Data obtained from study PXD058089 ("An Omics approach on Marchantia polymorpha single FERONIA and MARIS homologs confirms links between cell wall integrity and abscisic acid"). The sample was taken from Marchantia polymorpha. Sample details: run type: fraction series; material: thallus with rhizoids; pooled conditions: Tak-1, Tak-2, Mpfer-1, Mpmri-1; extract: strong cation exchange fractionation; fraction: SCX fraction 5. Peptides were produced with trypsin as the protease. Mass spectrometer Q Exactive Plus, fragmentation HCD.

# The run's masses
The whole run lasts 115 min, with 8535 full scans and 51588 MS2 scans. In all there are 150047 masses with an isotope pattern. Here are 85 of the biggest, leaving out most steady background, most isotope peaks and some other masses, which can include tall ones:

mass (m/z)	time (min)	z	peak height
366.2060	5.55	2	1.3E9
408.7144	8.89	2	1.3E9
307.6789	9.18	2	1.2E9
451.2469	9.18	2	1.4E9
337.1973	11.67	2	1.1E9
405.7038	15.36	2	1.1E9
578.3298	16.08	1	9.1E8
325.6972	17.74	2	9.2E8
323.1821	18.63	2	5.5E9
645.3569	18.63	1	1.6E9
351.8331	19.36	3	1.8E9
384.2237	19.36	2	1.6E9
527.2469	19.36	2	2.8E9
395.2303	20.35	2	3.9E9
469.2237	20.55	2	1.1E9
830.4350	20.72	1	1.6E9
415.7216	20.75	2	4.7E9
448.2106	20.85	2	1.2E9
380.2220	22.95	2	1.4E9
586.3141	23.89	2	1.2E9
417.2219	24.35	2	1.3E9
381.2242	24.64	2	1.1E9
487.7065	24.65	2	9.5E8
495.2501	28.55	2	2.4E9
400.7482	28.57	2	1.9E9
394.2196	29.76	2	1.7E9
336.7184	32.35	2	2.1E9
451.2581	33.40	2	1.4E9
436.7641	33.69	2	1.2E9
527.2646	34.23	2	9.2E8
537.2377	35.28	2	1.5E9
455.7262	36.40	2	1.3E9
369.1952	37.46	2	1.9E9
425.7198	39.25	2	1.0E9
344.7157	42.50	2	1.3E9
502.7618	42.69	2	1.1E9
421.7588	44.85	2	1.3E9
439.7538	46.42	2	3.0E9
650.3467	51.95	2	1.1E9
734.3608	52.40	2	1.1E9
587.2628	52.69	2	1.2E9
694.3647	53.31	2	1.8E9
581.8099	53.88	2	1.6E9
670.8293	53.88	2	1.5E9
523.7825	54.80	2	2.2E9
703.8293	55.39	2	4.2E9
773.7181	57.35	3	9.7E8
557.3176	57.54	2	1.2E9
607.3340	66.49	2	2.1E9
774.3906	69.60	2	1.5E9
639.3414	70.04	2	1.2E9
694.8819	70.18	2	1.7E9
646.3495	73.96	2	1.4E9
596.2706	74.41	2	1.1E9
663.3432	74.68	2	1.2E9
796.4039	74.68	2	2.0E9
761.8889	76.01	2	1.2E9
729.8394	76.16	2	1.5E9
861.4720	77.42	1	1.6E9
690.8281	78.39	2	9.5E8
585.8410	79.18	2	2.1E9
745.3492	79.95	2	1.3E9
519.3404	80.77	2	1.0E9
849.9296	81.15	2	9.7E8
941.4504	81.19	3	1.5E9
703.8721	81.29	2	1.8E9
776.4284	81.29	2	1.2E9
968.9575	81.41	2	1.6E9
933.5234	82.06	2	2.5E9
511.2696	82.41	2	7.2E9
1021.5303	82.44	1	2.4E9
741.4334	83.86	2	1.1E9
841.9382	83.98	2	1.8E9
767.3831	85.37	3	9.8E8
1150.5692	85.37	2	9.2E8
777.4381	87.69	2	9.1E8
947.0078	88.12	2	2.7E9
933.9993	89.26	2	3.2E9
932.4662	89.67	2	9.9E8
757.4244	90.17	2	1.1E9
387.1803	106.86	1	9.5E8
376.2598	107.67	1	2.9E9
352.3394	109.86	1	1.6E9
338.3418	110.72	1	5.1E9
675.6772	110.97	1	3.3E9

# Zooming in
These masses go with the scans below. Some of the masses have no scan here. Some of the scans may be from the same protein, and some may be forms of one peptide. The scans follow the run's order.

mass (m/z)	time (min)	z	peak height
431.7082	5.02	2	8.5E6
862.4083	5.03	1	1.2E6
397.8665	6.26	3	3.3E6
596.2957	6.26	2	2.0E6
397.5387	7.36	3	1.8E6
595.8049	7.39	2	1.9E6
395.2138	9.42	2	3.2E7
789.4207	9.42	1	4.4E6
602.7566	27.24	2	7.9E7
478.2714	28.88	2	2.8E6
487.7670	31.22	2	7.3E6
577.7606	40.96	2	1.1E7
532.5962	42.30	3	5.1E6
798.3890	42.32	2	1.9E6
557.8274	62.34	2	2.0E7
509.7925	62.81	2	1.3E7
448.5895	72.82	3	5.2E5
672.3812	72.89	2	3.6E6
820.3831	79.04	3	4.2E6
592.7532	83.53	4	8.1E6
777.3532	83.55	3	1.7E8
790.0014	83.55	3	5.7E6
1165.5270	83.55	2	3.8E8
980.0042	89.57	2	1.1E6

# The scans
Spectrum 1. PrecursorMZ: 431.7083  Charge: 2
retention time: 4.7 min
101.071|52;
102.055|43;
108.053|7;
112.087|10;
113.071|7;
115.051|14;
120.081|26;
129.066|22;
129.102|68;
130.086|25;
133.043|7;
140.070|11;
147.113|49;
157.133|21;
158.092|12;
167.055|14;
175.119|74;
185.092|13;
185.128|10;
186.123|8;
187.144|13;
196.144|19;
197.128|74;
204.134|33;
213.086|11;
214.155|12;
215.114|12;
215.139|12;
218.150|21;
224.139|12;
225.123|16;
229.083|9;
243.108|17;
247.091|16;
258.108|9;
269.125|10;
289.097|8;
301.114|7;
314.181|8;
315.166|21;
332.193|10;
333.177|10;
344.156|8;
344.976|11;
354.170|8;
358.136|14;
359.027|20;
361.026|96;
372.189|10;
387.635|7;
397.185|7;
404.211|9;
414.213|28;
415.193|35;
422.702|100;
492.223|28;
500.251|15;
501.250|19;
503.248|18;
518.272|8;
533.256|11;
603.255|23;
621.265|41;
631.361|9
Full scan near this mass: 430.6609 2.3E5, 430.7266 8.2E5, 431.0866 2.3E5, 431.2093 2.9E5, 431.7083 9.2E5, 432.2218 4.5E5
Fragment assignments:
ion	m/z
y1	147.11
y2	204.13
y3	332.19
y4	492.22
y5	621.27
y1-H2O	129.10
y1-NH3	130.09
y2-H2O	186.12
y3-H2O	314.18
y3-NH3	315.17
y5-H2O	603.26
b2-H2O	224.14
b2-NH3	225.12
a1	101.07
a2	214.16
parent-H2O 2+	422.70
immonium E	102.06
immonium C(cam)	133.04
Proposed peptide: QLEC[+57.0215]QGK (prob. 0.99)

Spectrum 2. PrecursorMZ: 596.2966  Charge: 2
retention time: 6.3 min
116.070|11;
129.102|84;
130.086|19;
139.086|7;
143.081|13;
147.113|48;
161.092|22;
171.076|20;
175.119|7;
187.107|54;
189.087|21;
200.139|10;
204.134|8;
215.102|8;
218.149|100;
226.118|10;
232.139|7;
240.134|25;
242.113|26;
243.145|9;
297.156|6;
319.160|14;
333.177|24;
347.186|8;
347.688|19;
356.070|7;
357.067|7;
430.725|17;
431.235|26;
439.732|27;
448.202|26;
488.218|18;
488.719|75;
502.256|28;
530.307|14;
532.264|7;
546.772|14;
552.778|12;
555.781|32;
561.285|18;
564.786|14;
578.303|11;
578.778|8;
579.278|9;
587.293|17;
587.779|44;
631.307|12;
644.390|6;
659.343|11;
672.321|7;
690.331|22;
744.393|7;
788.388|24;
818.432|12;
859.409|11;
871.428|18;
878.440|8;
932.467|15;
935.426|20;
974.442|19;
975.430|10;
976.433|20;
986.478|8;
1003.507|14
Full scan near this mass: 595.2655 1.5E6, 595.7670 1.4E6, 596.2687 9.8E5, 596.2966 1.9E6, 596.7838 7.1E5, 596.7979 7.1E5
Fragment assignments:
ion	m/z
y1	147.11
y2	218.15
y3	333.18
y4	448.20
y5	561.29
y6	690.33
y7	818.43
y8	932.47
y9	1003.51
y10 2+	552.78
b2	189.09
b5	502.26
b6	631.31
b7	744.39
b8	859.41
b9	974.44
y1-H2O	129.10
y1-NH3	130.09
y2-H2O	200.14
y6-H2O	672.32
y9-NH3	986.48
b2-H2O	171.08
b3-H2O	242.11
a2	161.09
parent-H2O 2+	587.29
parent-NH3 2+	587.78
internal NK	243.15
Proposed peptide: STANKELN[+0.9840]DAK (prob. 0.99)

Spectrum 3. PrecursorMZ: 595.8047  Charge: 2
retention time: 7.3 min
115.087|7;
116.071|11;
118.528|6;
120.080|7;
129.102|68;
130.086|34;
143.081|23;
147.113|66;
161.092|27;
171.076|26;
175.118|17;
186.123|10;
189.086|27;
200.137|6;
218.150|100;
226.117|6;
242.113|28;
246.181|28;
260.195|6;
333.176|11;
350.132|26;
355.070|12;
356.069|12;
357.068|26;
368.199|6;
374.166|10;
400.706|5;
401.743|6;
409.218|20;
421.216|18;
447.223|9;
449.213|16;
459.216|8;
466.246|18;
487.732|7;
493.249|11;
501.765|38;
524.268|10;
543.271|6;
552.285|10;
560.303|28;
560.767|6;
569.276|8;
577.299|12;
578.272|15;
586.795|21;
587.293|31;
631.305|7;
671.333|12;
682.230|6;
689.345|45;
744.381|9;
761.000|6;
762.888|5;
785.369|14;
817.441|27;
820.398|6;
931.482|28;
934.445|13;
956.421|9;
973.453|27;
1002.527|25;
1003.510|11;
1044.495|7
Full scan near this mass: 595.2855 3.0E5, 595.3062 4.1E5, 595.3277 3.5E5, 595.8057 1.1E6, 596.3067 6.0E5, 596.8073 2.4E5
Compared with scan 2, the neutral mass is about 0.98 Da lighter. Shared peaks include scan 2's b2, b6, b7, y1, y2 and y3. Shifted by that mass: scan 2's b9 to 973.45, y4 to 447.22, y5 to 560.30, y6 to 689.35, y7 to 817.44.
Fragment assignments:
ion	m/z
y1	147.11
y2	218.15
y3	333.18
y4	447.22
y5	560.30
y6	689.35
y7	817.44
y7 2+	409.22
y8	931.48
y8 2+	466.25
y9	1002.53
y9 2+	501.77
y10 2+	552.29
b2	189.09
b4	374.17
b6	631.31
b7	744.38
b9	973.45
b10	1044.50
y1-H2O	129.10
y1-NH3	130.09
y2-H2O	200.14
y5-NH3	543.27
y6-H2O	671.33
y7-NH3 2+	400.71
y9-NH3 2+	493.25
b2-H2O	171.08
b3-H2O	242.11
b9-NH3	956.42
a2	161.09
parent-H2O 2+	586.80
parent-NH3 2+	587.29
Proposed peptide: STANKELNDAK (prob. 0.99)

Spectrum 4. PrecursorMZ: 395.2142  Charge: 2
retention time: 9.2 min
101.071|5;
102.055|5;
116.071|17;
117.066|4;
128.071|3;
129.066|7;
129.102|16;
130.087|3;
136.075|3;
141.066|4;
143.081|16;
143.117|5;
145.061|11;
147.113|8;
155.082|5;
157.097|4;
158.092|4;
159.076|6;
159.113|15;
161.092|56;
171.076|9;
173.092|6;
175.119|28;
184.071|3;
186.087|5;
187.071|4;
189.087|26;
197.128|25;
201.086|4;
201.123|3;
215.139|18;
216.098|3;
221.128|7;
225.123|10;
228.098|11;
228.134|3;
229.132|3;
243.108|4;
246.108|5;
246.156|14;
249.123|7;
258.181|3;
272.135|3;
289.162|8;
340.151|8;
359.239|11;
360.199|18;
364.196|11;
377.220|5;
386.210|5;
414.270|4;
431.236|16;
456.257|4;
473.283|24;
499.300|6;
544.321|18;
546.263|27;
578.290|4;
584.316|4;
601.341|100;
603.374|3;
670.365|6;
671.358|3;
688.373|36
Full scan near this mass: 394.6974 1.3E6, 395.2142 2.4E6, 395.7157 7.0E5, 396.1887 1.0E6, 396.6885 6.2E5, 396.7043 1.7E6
Fragment assignments:
ion	m/z
y1	175.12
y2	246.16
y3	359.24
y4	473.28
y5	544.32
y6	601.34
y7	688.37
b2	189.09
b3	246.11
y1-NH3	158.09
y2-NH3	229.13
y4-NH3	456.26
y6-NH3	584.32
y7-H2O	670.37
b2-H2O	171.08
b3-H2O	228.10
a2	161.09
parent-H2O 2+	386.21
internal GA-CO	101.07
internal SG-CO	117.07
internal GA	129.07
internal SG	145.06
internal AN	186.09
internal SGA	216.10
internal NL	228.13
internal GAN	243.11
Proposed peptide: TSGANLAR (prob. 0.99)

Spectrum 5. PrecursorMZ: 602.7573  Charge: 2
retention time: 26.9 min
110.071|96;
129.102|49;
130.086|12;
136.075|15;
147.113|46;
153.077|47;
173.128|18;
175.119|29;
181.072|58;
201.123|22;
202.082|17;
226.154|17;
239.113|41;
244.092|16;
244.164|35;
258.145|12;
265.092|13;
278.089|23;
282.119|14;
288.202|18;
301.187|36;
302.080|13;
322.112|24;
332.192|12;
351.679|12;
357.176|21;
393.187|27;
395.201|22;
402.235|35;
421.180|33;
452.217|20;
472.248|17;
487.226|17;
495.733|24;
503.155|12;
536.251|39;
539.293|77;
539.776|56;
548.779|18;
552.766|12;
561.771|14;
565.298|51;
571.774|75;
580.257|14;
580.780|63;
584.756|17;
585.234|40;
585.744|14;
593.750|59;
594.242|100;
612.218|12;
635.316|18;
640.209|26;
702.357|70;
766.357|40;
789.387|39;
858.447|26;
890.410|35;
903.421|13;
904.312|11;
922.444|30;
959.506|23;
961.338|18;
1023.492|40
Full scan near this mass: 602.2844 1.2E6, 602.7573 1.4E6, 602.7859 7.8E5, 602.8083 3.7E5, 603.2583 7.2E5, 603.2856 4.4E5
Fragment assignments:
ion	m/z
y1	147.11
y2	244.16
y3	301.19
y4	402.24
y5	565.30
y6	702.36
y6 2+	351.68
y7	789.39
y7 2+	395.20
y8	903.42
y8 2+	452.22
y9 2+	495.73
b3	302.08
b5	503.16
b6	640.21
b8	904.31
b9	961.34
y1-H2O	129.10
y1-NH3	130.09
y2-H2O	226.15
y9-NH3 2+	487.23
a6	612.22
parent-H2O 2+	593.75
parent-NH3 2+	594.24
immonium H	110.07
immonium Y	136.08
Proposed peptide: C[+39.9949]ASNSHYTGPK (prob. 0.75)

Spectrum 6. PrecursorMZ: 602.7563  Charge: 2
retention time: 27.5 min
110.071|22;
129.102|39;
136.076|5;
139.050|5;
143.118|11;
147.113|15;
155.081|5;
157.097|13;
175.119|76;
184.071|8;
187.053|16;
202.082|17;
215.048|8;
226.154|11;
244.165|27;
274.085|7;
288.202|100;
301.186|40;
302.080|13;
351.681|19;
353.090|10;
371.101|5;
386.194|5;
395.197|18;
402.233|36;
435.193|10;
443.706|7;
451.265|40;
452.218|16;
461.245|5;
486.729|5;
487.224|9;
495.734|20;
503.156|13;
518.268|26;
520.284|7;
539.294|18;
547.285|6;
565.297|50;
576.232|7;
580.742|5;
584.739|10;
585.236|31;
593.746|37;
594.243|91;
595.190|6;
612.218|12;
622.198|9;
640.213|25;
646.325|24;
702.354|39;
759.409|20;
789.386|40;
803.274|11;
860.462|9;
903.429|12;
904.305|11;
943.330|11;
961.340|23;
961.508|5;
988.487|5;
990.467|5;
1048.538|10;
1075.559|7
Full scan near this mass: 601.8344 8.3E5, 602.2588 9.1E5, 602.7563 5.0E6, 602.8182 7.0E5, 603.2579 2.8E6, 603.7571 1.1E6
Fragment assignments:
ion	m/z
y1	147.11
y2	244.17
y3	301.19
y4	402.23
y5	565.30
y6	702.35
y6 2+	351.68
y7	789.39
y7 2+	395.20
y8	903.43
y8 2+	452.22
y9	990.47
y9 2+	495.73
b2	215.05
b3	302.08
b5	503.16
b6	640.21
b7	803.27
b9	961.34
y1-H2O	129.10
y2-H2O	226.15
y5-H2O	547.29
y7-H2O 2+	386.19
y8-NH3 2+	443.71
y9-H2O 2+	486.73
y9-NH3 2+	487.22
b6-H2O	622.20
b9-H2O	943.33
a2	187.05
a3	274.09
a6	612.22
parent-H2O 2+	593.75
parent-NH3 2+	594.24
internal GP	155.08
internal SN-H2O	184.07
internal SN	202.08
immonium H	110.07
immonium Y	136.08
Proposed peptide: C[+39.9949]ASNSHYTGPK (prob. 0.75)

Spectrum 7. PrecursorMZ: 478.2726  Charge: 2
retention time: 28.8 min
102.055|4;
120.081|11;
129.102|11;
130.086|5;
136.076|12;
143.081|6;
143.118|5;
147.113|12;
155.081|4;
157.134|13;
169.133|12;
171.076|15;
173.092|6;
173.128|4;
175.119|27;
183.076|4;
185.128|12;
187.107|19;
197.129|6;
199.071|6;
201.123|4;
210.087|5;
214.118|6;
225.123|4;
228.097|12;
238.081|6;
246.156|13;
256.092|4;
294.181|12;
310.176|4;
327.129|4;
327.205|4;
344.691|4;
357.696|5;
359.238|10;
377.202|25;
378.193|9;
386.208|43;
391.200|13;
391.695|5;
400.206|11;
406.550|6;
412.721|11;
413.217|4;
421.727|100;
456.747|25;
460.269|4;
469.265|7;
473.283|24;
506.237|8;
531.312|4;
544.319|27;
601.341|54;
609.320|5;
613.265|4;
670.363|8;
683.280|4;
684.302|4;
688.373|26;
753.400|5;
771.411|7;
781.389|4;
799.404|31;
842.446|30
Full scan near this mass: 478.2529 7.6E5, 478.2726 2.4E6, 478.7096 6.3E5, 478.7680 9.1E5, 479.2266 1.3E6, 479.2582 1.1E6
Compared with scan 4, this peptide measures about 166.12 Da heavier. Shared peaks include that scan's y1, y2, y3, y4, y5, y6 and y7.
Fragment assignments:
ion	m/z
y1	175.12
y2	246.16
y3	359.24
y4	473.28
y5	544.32
y6	601.34
y7	688.37
y7 2+	344.69
y8	771.41
y8 2+	386.21
y9	842.45
y9 2+	421.73
b2	185.13
y7-H2O	670.36
y8-H2O	753.40
y8-H2O 2+	377.20
y9-H2O 2+	412.72
y9-NH3 2+	413.22
a2	157.13
parent-H2O 2+	469.27
internal T[-18.0106]S-CO	143.08
internal AT[-18.0106]	155.08
internal T[-18.0106]S	171.08
internal T[-18.0106]SG-H2O	210.09
internal T[-18.0106]SG	228.10
Proposed peptide: LAT[-18.0106]SGANLAR (prob. 0.90)

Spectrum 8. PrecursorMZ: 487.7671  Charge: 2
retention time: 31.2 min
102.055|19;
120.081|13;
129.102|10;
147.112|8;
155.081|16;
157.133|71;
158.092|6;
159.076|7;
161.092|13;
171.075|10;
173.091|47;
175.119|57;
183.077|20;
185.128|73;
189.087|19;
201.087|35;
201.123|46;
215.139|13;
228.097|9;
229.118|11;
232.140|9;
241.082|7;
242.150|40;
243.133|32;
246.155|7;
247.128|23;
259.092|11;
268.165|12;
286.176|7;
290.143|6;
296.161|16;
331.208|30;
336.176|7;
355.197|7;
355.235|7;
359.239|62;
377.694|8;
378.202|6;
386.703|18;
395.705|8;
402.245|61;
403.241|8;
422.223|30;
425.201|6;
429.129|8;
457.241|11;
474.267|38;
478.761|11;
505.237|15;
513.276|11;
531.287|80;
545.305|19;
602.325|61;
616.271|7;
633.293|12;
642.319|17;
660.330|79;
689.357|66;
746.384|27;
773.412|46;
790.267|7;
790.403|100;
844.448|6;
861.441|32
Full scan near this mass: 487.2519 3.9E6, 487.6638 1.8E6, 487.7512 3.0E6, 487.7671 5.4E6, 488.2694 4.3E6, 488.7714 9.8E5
Against scan 7, this peptide measures about 18.99 Da heavier. The peaks in common include scan 7's b2, y1, y2 and y3. Shifted by that mass, divided by the ion's charge: scan 7's y8 to 790.40, y8 2+ to 395.71, y9 to 861.44.
Fragment assignments:
ion	m/z
y1	175.12
y2	246.16
y3	359.24
y4	474.27
y5	545.31
y6	602.33
y7	689.36
y8	790.40
y8 2+	395.71
y9	861.44
b2	185.13
b3	286.18
y1-NH3	158.09
y4-NH3	457.24
y7-H2O 2+	336.18
y8-H2O 2+	386.70
y9-H2O 2+	422.22
b3-H2O	268.17
b4-H2O	355.20
a2	157.13
parent-H2O 2+	478.76
internal AT-H2O	155.08
internal TS-CO	161.09
internal TS-H2O	171.08
internal AT	173.09
internal TS	189.09
internal N[+0.9840]L-CO	201.12
internal N[+0.9840]L	229.12
Proposed peptide: LATSGAN[+0.9840]LAR (prob. 0.99)

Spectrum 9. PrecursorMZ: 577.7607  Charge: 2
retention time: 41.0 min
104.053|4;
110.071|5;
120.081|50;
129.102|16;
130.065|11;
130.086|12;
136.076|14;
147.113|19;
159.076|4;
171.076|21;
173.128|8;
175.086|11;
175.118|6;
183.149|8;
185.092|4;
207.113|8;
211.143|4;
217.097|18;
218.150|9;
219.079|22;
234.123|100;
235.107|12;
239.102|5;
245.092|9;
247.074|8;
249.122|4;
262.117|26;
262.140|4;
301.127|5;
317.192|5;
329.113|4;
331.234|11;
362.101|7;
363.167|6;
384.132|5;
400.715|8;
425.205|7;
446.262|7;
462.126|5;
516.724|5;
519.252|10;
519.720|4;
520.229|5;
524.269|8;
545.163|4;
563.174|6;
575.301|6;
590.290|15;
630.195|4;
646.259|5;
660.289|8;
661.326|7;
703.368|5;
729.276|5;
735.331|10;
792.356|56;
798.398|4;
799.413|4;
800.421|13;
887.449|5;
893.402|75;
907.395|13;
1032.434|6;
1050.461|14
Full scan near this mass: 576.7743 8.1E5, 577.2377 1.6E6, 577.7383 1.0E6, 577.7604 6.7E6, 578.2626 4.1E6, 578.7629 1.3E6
Fragment assignments:
ion	m/z
y1	147.11
y2	218.15
y3	331.23
y4	446.26
y5	575.30
y6	735.33
y7	792.36
y8	893.40
b2	262.12
b3	363.17
y1-H2O	129.10
y1-NH3	130.09
b2-NH3	245.09
a2	234.12
internal TG	159.08
internal FT	249.12
internal GC[+57.0215]ED	462.13
immonium F	120.08
Proposed peptide: NFTGC[+57.0215]EDLAK (prob. 0.99)

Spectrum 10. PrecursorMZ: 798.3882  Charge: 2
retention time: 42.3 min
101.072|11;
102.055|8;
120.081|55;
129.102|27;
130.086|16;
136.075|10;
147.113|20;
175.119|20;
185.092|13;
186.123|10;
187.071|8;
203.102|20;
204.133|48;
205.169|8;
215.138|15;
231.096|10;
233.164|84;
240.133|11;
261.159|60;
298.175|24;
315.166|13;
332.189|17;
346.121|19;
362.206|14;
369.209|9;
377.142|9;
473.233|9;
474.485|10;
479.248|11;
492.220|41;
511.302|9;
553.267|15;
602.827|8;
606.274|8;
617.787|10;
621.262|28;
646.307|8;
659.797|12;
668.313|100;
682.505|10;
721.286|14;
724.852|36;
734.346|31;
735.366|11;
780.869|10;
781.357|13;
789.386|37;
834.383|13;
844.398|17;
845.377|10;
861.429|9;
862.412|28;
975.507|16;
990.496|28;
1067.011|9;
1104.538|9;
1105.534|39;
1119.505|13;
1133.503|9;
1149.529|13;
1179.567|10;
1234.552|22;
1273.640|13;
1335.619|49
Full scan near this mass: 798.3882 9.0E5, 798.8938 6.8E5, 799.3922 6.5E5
Against scan 1, the neutral mass is about 733.36 Da heavier. Shared peaks include scan 1's y1, y2, y3, y4 and y5.
Fragment assignments:
ion	m/z
y1	147.11
y2	204.13
y3	332.19
y4	492.22
y5	621.26
y6	734.35
y7	862.41
y8	990.50
y9	1105.53
y9 2+	553.27
y10	1234.55
y10 2+	617.79
y11	1335.62
y11 2+	668.31
y12 2+	724.85
b2	261.16
b3	362.21
b5	606.27
b8	975.51
b9	1104.54
y1-H2O	129.10
y1-NH3	130.09
y2-H2O	186.12
y3-NH3	315.17
y7-H2O	844.40
y7-NH3	845.38
y11-NH3 2+	659.80
b4-H2O	473.23
b8-H2O 2+	479.25
a2	233.16
parent-H2O 2+	789.39
internal TE-CO	203.10
internal LT	215.14
internal TE	231.10
internal TED	346.12
immonium Q	101.07
immonium E	102.06
immonium F	120.08
Proposed peptide: FLTEDKQLEC[+57.0215]QGK (prob. 0.99)

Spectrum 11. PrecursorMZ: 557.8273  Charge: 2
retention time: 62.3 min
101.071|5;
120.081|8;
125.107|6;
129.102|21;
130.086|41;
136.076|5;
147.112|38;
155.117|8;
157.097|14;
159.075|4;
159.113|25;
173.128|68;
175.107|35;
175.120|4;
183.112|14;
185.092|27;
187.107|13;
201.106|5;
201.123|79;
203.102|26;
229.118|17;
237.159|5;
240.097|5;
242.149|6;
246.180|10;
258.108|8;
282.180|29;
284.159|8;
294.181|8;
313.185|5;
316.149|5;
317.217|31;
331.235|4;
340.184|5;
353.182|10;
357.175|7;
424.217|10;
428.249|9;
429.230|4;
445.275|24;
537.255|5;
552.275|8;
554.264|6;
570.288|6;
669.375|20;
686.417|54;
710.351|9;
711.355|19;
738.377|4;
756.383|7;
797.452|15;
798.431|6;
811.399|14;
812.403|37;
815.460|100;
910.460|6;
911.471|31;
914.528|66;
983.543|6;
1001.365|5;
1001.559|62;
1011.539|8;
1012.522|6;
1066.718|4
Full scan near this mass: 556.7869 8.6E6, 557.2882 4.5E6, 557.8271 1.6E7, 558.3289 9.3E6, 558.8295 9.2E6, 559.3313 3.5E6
Fragment assignments:
ion	m/z
y1	147.11
y2	246.18
y3	317.22
y4	445.28
y6	686.42
y7	815.46
y8	914.53
y9	1001.56
b2	201.12
b4	429.23
b7	798.43
y1-H2O	129.10
y1-NH3	130.09
y4-NH3	428.25
y7-H2O	797.45
y9-H2O	983.54
b2-H2O	183.11
b3-H2O	282.18
a2	173.13
internal SV-CO	159.11
internal SV	187.11
internal VE	229.12
internal EQ-H2O	240.10
internal QL	242.15
internal EQ	258.11
internal LQA	313.19
internal SVE	316.15
internal VEQ	357.18
immonium Q	101.07
Proposed peptide: LSVEQLQAVK (prob. 0.99)

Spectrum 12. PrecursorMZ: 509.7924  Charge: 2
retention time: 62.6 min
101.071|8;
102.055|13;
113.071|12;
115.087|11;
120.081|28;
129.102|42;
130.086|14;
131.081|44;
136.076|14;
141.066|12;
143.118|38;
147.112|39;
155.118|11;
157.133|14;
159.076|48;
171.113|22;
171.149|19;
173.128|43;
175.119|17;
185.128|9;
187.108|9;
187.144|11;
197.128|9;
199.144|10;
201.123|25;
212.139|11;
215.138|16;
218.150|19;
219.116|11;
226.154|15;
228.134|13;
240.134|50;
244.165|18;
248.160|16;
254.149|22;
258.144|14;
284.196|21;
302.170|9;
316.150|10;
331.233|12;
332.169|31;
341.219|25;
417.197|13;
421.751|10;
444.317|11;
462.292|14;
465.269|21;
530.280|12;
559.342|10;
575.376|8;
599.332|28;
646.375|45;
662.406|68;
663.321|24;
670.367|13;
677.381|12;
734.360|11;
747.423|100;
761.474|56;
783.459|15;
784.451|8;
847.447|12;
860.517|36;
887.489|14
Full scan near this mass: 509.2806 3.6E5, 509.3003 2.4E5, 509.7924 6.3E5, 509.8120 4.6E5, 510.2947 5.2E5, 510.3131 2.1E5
Fragment assignments:
ion	m/z
y1	147.11
y2	218.15
y3	331.23
y4	444.32
y5	559.34
y6	646.38
y7	747.42
b2	159.08
y1-H2O	129.10
y1-NH3	130.09
y2-NH3	201.12
y8-H2O 2+	421.75
y9-H2O 2+	465.27
b2-H2O	141.07
b3-H2O	254.15
a2	131.08
a3	244.17
internal SLT	302.17
internal SDL	316.15
internal LTSD	417.20
Proposed peptide: ASLTSDLLAK (prob. 0.99)
Likely also present: GTVVSLTLTK, charge 2, m/z 509.81; its peaks: y2 248.16, b3 258.14, y4 462.29, y5 575.38, y6 662.41, y7 761.47

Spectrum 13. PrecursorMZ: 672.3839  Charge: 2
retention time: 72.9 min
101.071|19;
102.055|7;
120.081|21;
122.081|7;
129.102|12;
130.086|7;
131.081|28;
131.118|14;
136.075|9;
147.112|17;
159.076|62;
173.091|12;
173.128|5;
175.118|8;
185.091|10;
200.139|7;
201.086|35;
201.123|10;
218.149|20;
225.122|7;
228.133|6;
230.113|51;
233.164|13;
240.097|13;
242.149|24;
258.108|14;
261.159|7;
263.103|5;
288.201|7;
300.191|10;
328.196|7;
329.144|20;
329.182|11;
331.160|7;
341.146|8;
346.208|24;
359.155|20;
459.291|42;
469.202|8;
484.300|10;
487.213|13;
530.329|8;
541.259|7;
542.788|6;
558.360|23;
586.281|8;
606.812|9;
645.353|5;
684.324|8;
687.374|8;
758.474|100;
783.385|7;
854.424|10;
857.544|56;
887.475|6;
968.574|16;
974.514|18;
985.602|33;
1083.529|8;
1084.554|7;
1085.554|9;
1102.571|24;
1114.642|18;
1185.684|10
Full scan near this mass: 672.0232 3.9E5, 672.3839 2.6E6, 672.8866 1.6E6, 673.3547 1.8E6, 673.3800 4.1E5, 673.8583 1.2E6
Fragment assignments:
ion	m/z
y1	147.11
y2	218.15
y3	346.21
y4	459.29
y5	558.36
y7	758.47
y8	857.54
y9	985.60
y10	1114.64
y11	1185.68
b2	159.08
b3	230.11
b4	359.16
b5	487.21
b6	586.28
y1-H2O	129.10
y1-NH3	130.09
y2-H2O	200.14
y2-NH3	201.12
y3-H2O	328.20
y3-NH3	329.18
y9-NH3	968.57
y9-H2O 2+	484.30
b4-H2O	341.15
b5-H2O	469.20
a2	131.08
a4	331.16
internal AE-CO	173.09
internal AE	201.09
internal QV	228.13
internal EQ-H2O	240.10
internal LQ	242.15
internal EQ	258.11
internal VSL	300.19
internal AEQ	329.14
immonium Q	101.07
immonium E	102.06
Proposed peptide: SAAEQVSLVLQAK (prob. 0.90)

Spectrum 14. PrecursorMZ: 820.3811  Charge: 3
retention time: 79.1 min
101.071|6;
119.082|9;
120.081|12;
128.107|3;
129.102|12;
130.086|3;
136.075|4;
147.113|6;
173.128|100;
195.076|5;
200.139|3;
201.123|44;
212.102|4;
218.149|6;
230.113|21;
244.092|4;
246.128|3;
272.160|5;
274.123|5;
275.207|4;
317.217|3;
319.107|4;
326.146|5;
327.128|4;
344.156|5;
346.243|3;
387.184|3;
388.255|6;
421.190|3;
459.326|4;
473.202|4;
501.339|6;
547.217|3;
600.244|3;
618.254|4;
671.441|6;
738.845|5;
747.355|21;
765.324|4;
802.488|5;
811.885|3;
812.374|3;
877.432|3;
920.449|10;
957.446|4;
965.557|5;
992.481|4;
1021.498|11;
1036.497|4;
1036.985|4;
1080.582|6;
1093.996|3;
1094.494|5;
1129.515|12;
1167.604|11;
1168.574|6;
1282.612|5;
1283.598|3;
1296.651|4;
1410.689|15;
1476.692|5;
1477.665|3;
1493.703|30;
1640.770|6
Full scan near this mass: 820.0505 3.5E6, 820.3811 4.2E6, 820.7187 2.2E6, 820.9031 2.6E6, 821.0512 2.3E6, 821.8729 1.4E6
Fragment assignments:
ion	m/z
y1	147.11
y2	275.21
y3	346.24
y4	459.33
y8	920.45
y9	1021.50
y10	1168.57
y11	1282.61
y13	1493.70
y13 2+	747.36
y14	1640.77
y15 2+	877.43
y16 2+	957.45
y19 2+	1094.00
y20 2+	1129.52
b2	201.12
b3	272.16
b4	387.18
y1-H2O	129.10
y1-NH3	130.09
y13-NH3 2+	738.85
y14-H2O 2+	811.89
y14-NH3 2+	812.37
a2	173.13
internal AK	200.14
internal PN	212.10
internal ADG	244.09
internal C[+57.0215]L-CO	246.13
internal C[+57.0215]L	274.12
internal GTC[+57.0215]	319.11
internal PNN	326.15
internal C[+57.0215]LF	421.19
immonium F	120.08
y19 2+ M+1	1094.49
Proposed peptide: TVADGTC[+57.0215]LFPNNFTGC[+57.0215]EDLAKK selected as M+1 (prob. 0.90)

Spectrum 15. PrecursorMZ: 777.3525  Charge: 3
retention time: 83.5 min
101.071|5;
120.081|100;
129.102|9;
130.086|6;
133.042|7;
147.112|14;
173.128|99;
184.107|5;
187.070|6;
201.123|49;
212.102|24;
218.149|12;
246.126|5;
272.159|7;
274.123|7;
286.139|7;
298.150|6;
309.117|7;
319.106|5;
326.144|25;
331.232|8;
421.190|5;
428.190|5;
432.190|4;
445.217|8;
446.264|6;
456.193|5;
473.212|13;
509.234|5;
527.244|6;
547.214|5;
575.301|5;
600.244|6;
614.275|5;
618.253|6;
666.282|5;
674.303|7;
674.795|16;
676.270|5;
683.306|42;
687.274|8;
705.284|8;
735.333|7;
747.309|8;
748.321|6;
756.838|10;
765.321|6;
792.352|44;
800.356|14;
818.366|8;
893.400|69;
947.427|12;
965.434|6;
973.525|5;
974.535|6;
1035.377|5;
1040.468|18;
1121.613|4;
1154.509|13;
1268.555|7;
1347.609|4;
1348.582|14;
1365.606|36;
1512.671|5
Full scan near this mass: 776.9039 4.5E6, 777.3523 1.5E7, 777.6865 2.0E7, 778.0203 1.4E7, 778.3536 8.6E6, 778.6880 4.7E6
Compared with scan 9, this peptide measures about 1175.53 Da heavier. Recurring here: scan 9's y1, y2, y3, y4, y5, y6, y7 and y8.
Fragment assignments:
ion	m/z
y1	147.11
y2	218.15
y3	331.23
y4	446.26
y5	575.30
y6	735.33
y7	792.35
y8	893.40
y9	1040.47
y10	1154.51
y11	1268.56
y12	1365.61
y12 2+	683.31
y13	1512.67
y13 2+	756.84
b2	201.12
b3	272.16
b7	705.28
b8	818.37
b9	965.43
y1-H2O	129.10
y1-NH3	130.09
y12-NH3	1348.58
y12-H2O 2+	674.30
y12-NH3 2+	674.80
y13-NH3 2+	748.32
b6-H2O	527.24
b7-H2O	687.27
b8-H2O	800.36
b9-H2O	947.43
a2	173.13
internal PN-CO	184.11
internal AD	187.07
internal PN	212.10
internal C[+57.0215]L-CO	246.13
internal C[+57.0215]L	274.12
internal VAD	286.14
internal GTC[+57.0215]	319.11
internal PNN	326.14
internal C[+57.0215]LF	421.19
internal GTC[+57.0215]L	432.19
internal FPNN	473.21
immonium F	120.08
immonium C(cam)	133.04
Proposed peptide: TVADGTC[+57.0215]LFPNNFTGC[+57.0215]EDLAK (prob. 0.99)

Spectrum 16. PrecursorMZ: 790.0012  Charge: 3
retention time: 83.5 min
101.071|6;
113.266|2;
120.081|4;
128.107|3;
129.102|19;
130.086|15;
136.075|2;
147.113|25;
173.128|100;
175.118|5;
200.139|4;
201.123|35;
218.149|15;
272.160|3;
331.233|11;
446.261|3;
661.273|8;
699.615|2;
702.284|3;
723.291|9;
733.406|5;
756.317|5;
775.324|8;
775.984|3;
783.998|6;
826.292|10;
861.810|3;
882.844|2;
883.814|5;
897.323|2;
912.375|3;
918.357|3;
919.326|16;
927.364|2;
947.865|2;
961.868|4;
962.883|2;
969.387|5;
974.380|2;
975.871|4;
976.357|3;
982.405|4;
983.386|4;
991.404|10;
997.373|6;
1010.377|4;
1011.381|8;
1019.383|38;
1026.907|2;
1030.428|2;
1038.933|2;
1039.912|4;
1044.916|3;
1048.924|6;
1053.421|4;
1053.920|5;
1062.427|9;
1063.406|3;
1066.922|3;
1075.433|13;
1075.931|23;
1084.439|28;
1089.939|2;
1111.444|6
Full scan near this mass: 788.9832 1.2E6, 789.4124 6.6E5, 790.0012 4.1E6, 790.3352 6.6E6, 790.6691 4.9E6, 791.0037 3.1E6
Against scan 15, the neutral mass is about 37.95 Da heavier. Shared peaks include scan 15's b2, b3, y1, y2, y3 and y4. Shifted by that mass, divided by the ion's charge: that scan's y12 2+ to 702.28.
Fragment assignments:
ion	m/z
y1	147.11
y2	218.15
y3	331.23
y4	446.26
y12 2+	702.28
y15 2+	912.38
y17 2+	991.40
y18 2+	1048.92
y18 3+	699.62
y19 2+	1084.44
y19 3+	723.29
y20 3+	756.32
b2	201.12
b3	272.16
y1-H2O	129.10
y1-NH3	130.09
y2-H2O	200.14
y17-H2O 2+	982.41
y18-H2O 2+	1039.91
y19-H2O 2+	1075.43
y19-NH3 2+	1075.93
a2	173.13
parent-H2O 3+	784.00
immonium F	120.08
Proposed peptide: TVADGTC[+57.0215]LFPNNFTGC[+57.0215]EDLAK + a calcium ion in place of two protons (+37.947 Da) (site open) (prob. 0.90)

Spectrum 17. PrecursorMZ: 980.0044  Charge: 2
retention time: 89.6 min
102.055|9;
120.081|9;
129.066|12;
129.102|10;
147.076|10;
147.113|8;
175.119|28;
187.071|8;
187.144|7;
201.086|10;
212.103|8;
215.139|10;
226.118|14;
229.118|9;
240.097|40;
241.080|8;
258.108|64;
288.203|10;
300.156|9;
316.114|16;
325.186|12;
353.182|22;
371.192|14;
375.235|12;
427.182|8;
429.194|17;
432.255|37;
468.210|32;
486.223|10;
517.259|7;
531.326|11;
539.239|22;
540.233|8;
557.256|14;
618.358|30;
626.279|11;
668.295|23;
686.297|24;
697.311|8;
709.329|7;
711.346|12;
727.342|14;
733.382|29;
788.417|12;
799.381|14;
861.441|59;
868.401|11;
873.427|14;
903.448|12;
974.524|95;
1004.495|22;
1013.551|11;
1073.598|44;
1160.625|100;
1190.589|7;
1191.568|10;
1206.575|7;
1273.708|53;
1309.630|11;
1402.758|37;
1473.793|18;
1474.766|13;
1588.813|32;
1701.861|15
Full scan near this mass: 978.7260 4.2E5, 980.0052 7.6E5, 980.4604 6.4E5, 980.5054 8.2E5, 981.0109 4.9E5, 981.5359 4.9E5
Fragment assignments:
ion	m/z
y1	175.12
y2	288.20
y3	375.24
y4	432.26
y5	531.33
y6	618.36
y7	733.38
y8	861.44
y9	974.52
y10	1073.60
y11	1160.63
y12	1273.71
y13	1402.76
y14	1473.79
y15	1588.81
b2	258.11
b3	371.19
b4	486.22
b5	557.26
b6	686.30
b7	799.38
b2-H2O	240.10
b2-NH3	241.08
b3-H2O	353.18
b4-H2O	468.21
b5-NH3	540.23
b8-H2O	868.40
a1	102.06
internal DA	187.07
internal AE	201.09
internal ID	229.12
internal IDA	300.16
internal DAE	316.11
internal IDAE	429.19
Proposed peptide: EQIDAELSVLQDSVGSIR (prob. 0.99)

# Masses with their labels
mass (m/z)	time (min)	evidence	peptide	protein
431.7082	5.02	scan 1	QLEC[+57.0215]QGK	Photosystem I reaction center subunit N, chloroplastic (A0A176W4N1)
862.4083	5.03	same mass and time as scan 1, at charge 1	QLEC[+57.0215]QGK	Photosystem I reaction center subunit N, chloroplastic (A0A176W4N1)
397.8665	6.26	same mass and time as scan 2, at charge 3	STANKELN[+0.9840]DAK	Photosystem I reaction center subunit N, chloroplastic (A0A176W4N1)
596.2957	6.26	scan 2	STANKELN[+0.9840]DAK	Photosystem I reaction center subunit N, chloroplastic (A0A176W4N1)
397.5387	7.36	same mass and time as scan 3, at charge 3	STANKELNDAK	Photosystem I reaction center subunit N, chloroplastic (A0A176W4N1)
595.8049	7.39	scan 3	STANKELNDAK	Photosystem I reaction center subunit N, chloroplastic (A0A176W4N1)
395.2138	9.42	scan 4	TSGANLAR	Photosystem I reaction center subunit N, chloroplastic (A0A176W4N1)
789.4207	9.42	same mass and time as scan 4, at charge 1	TSGANLAR	Photosystem I reaction center subunit N, chloroplastic (A0A176W4N1)
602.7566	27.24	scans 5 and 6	C[+39.9949]ASNSHYTGPK (uncertain)	Photosystem I reaction center subunit N, chloroplastic (A0A176W4N1), if the peptide is right
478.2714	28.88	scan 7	LAT[-18.0106]SGANLAR	Photosystem I reaction center subunit N, chloroplastic (A0A176W4N1)
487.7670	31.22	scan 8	LATSGAN[+0.9840]LAR	Photosystem I reaction center subunit N, chloroplastic (A0A176W4N1)
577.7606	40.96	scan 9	NFTGC[+57.0215]EDLAK	Photosystem I reaction center subunit N, chloroplastic (A0A176W4N1)
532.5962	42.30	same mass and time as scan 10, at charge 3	FLTEDKQLEC[+57.0215]QGK	Photosystem I reaction center subunit N, chloroplastic (A0A176W4N1)
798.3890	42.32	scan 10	FLTEDKQLEC[+57.0215]QGK	Photosystem I reaction center subunit N, chloroplastic (A0A176W4N1)
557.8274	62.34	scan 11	LSVEQLQAVK	Prefoldin subunit 5 (A0A176W183)
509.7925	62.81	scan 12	ASLTSDLLAK	Photosystem I reaction center subunit N, chloroplastic (A0A176W4N1)
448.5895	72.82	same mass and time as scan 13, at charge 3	SAAEQVSLVLQAK	Prefoldin subunit 5 (A0A176W183)
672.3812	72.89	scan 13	SAAEQVSLVLQAK	Prefoldin subunit 5 (A0A176W183)
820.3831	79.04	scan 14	TVADGTC[+57.0215]LFPNNFTGC[+57.0215]EDLAKK selected as M+1	Photosystem I reaction center subunit N, chloroplastic (A0A176W4N1)
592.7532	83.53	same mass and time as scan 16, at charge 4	TVADGTC[+57.0215]LFPNNFTGC[+57.0215]EDLAK with a calcium ion in place of two protons (+37.947 Da); the site is not settled	Photosystem I reaction center subunit N, chloroplastic (A0A176W4N1)
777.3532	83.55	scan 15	TVADGTC[+57.0215]LFPNNFTGC[+57.0215]EDLAK	Photosystem I reaction center subunit N, chloroplastic (A0A176W4N1)
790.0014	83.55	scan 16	TVADGTC[+57.0215]LFPNNFTGC[+57.0215]EDLAK plus a calcium ion in place of two protons (+37.947 Da), site not determined	Photosystem I reaction center subunit N, chloroplastic (A0A176W4N1)
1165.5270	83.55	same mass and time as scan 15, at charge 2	TVADGTC[+57.0215]LFPNNFTGC[+57.0215]EDLAK	Photosystem I reaction center subunit N, chloroplastic (A0A176W4N1)
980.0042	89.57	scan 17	EQIDAELSVLQDSVGSIR	Prefoldin subunit 5 (A0A176W183)

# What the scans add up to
- Scans 1, 2, 3, 4, 7, 8, 9, 10, 12, 14, 15 and 16: 9 peptides of Photosystem I reaction center subunit N, chloroplastic (AXG93_2779s1190, A0A176W4N1). These scans cover residues 78-98, 100-109, 112-133 and 138-150 of its 165 residues. Scans 5 and 6 may belong here too.
- Scans 11, 13 and 17: 3 peptides of Prefoldin subunit 5 (AXG93_215s1220, A0A176W183). These scans cover residues 17-44 and 133-145 of its 155 residues.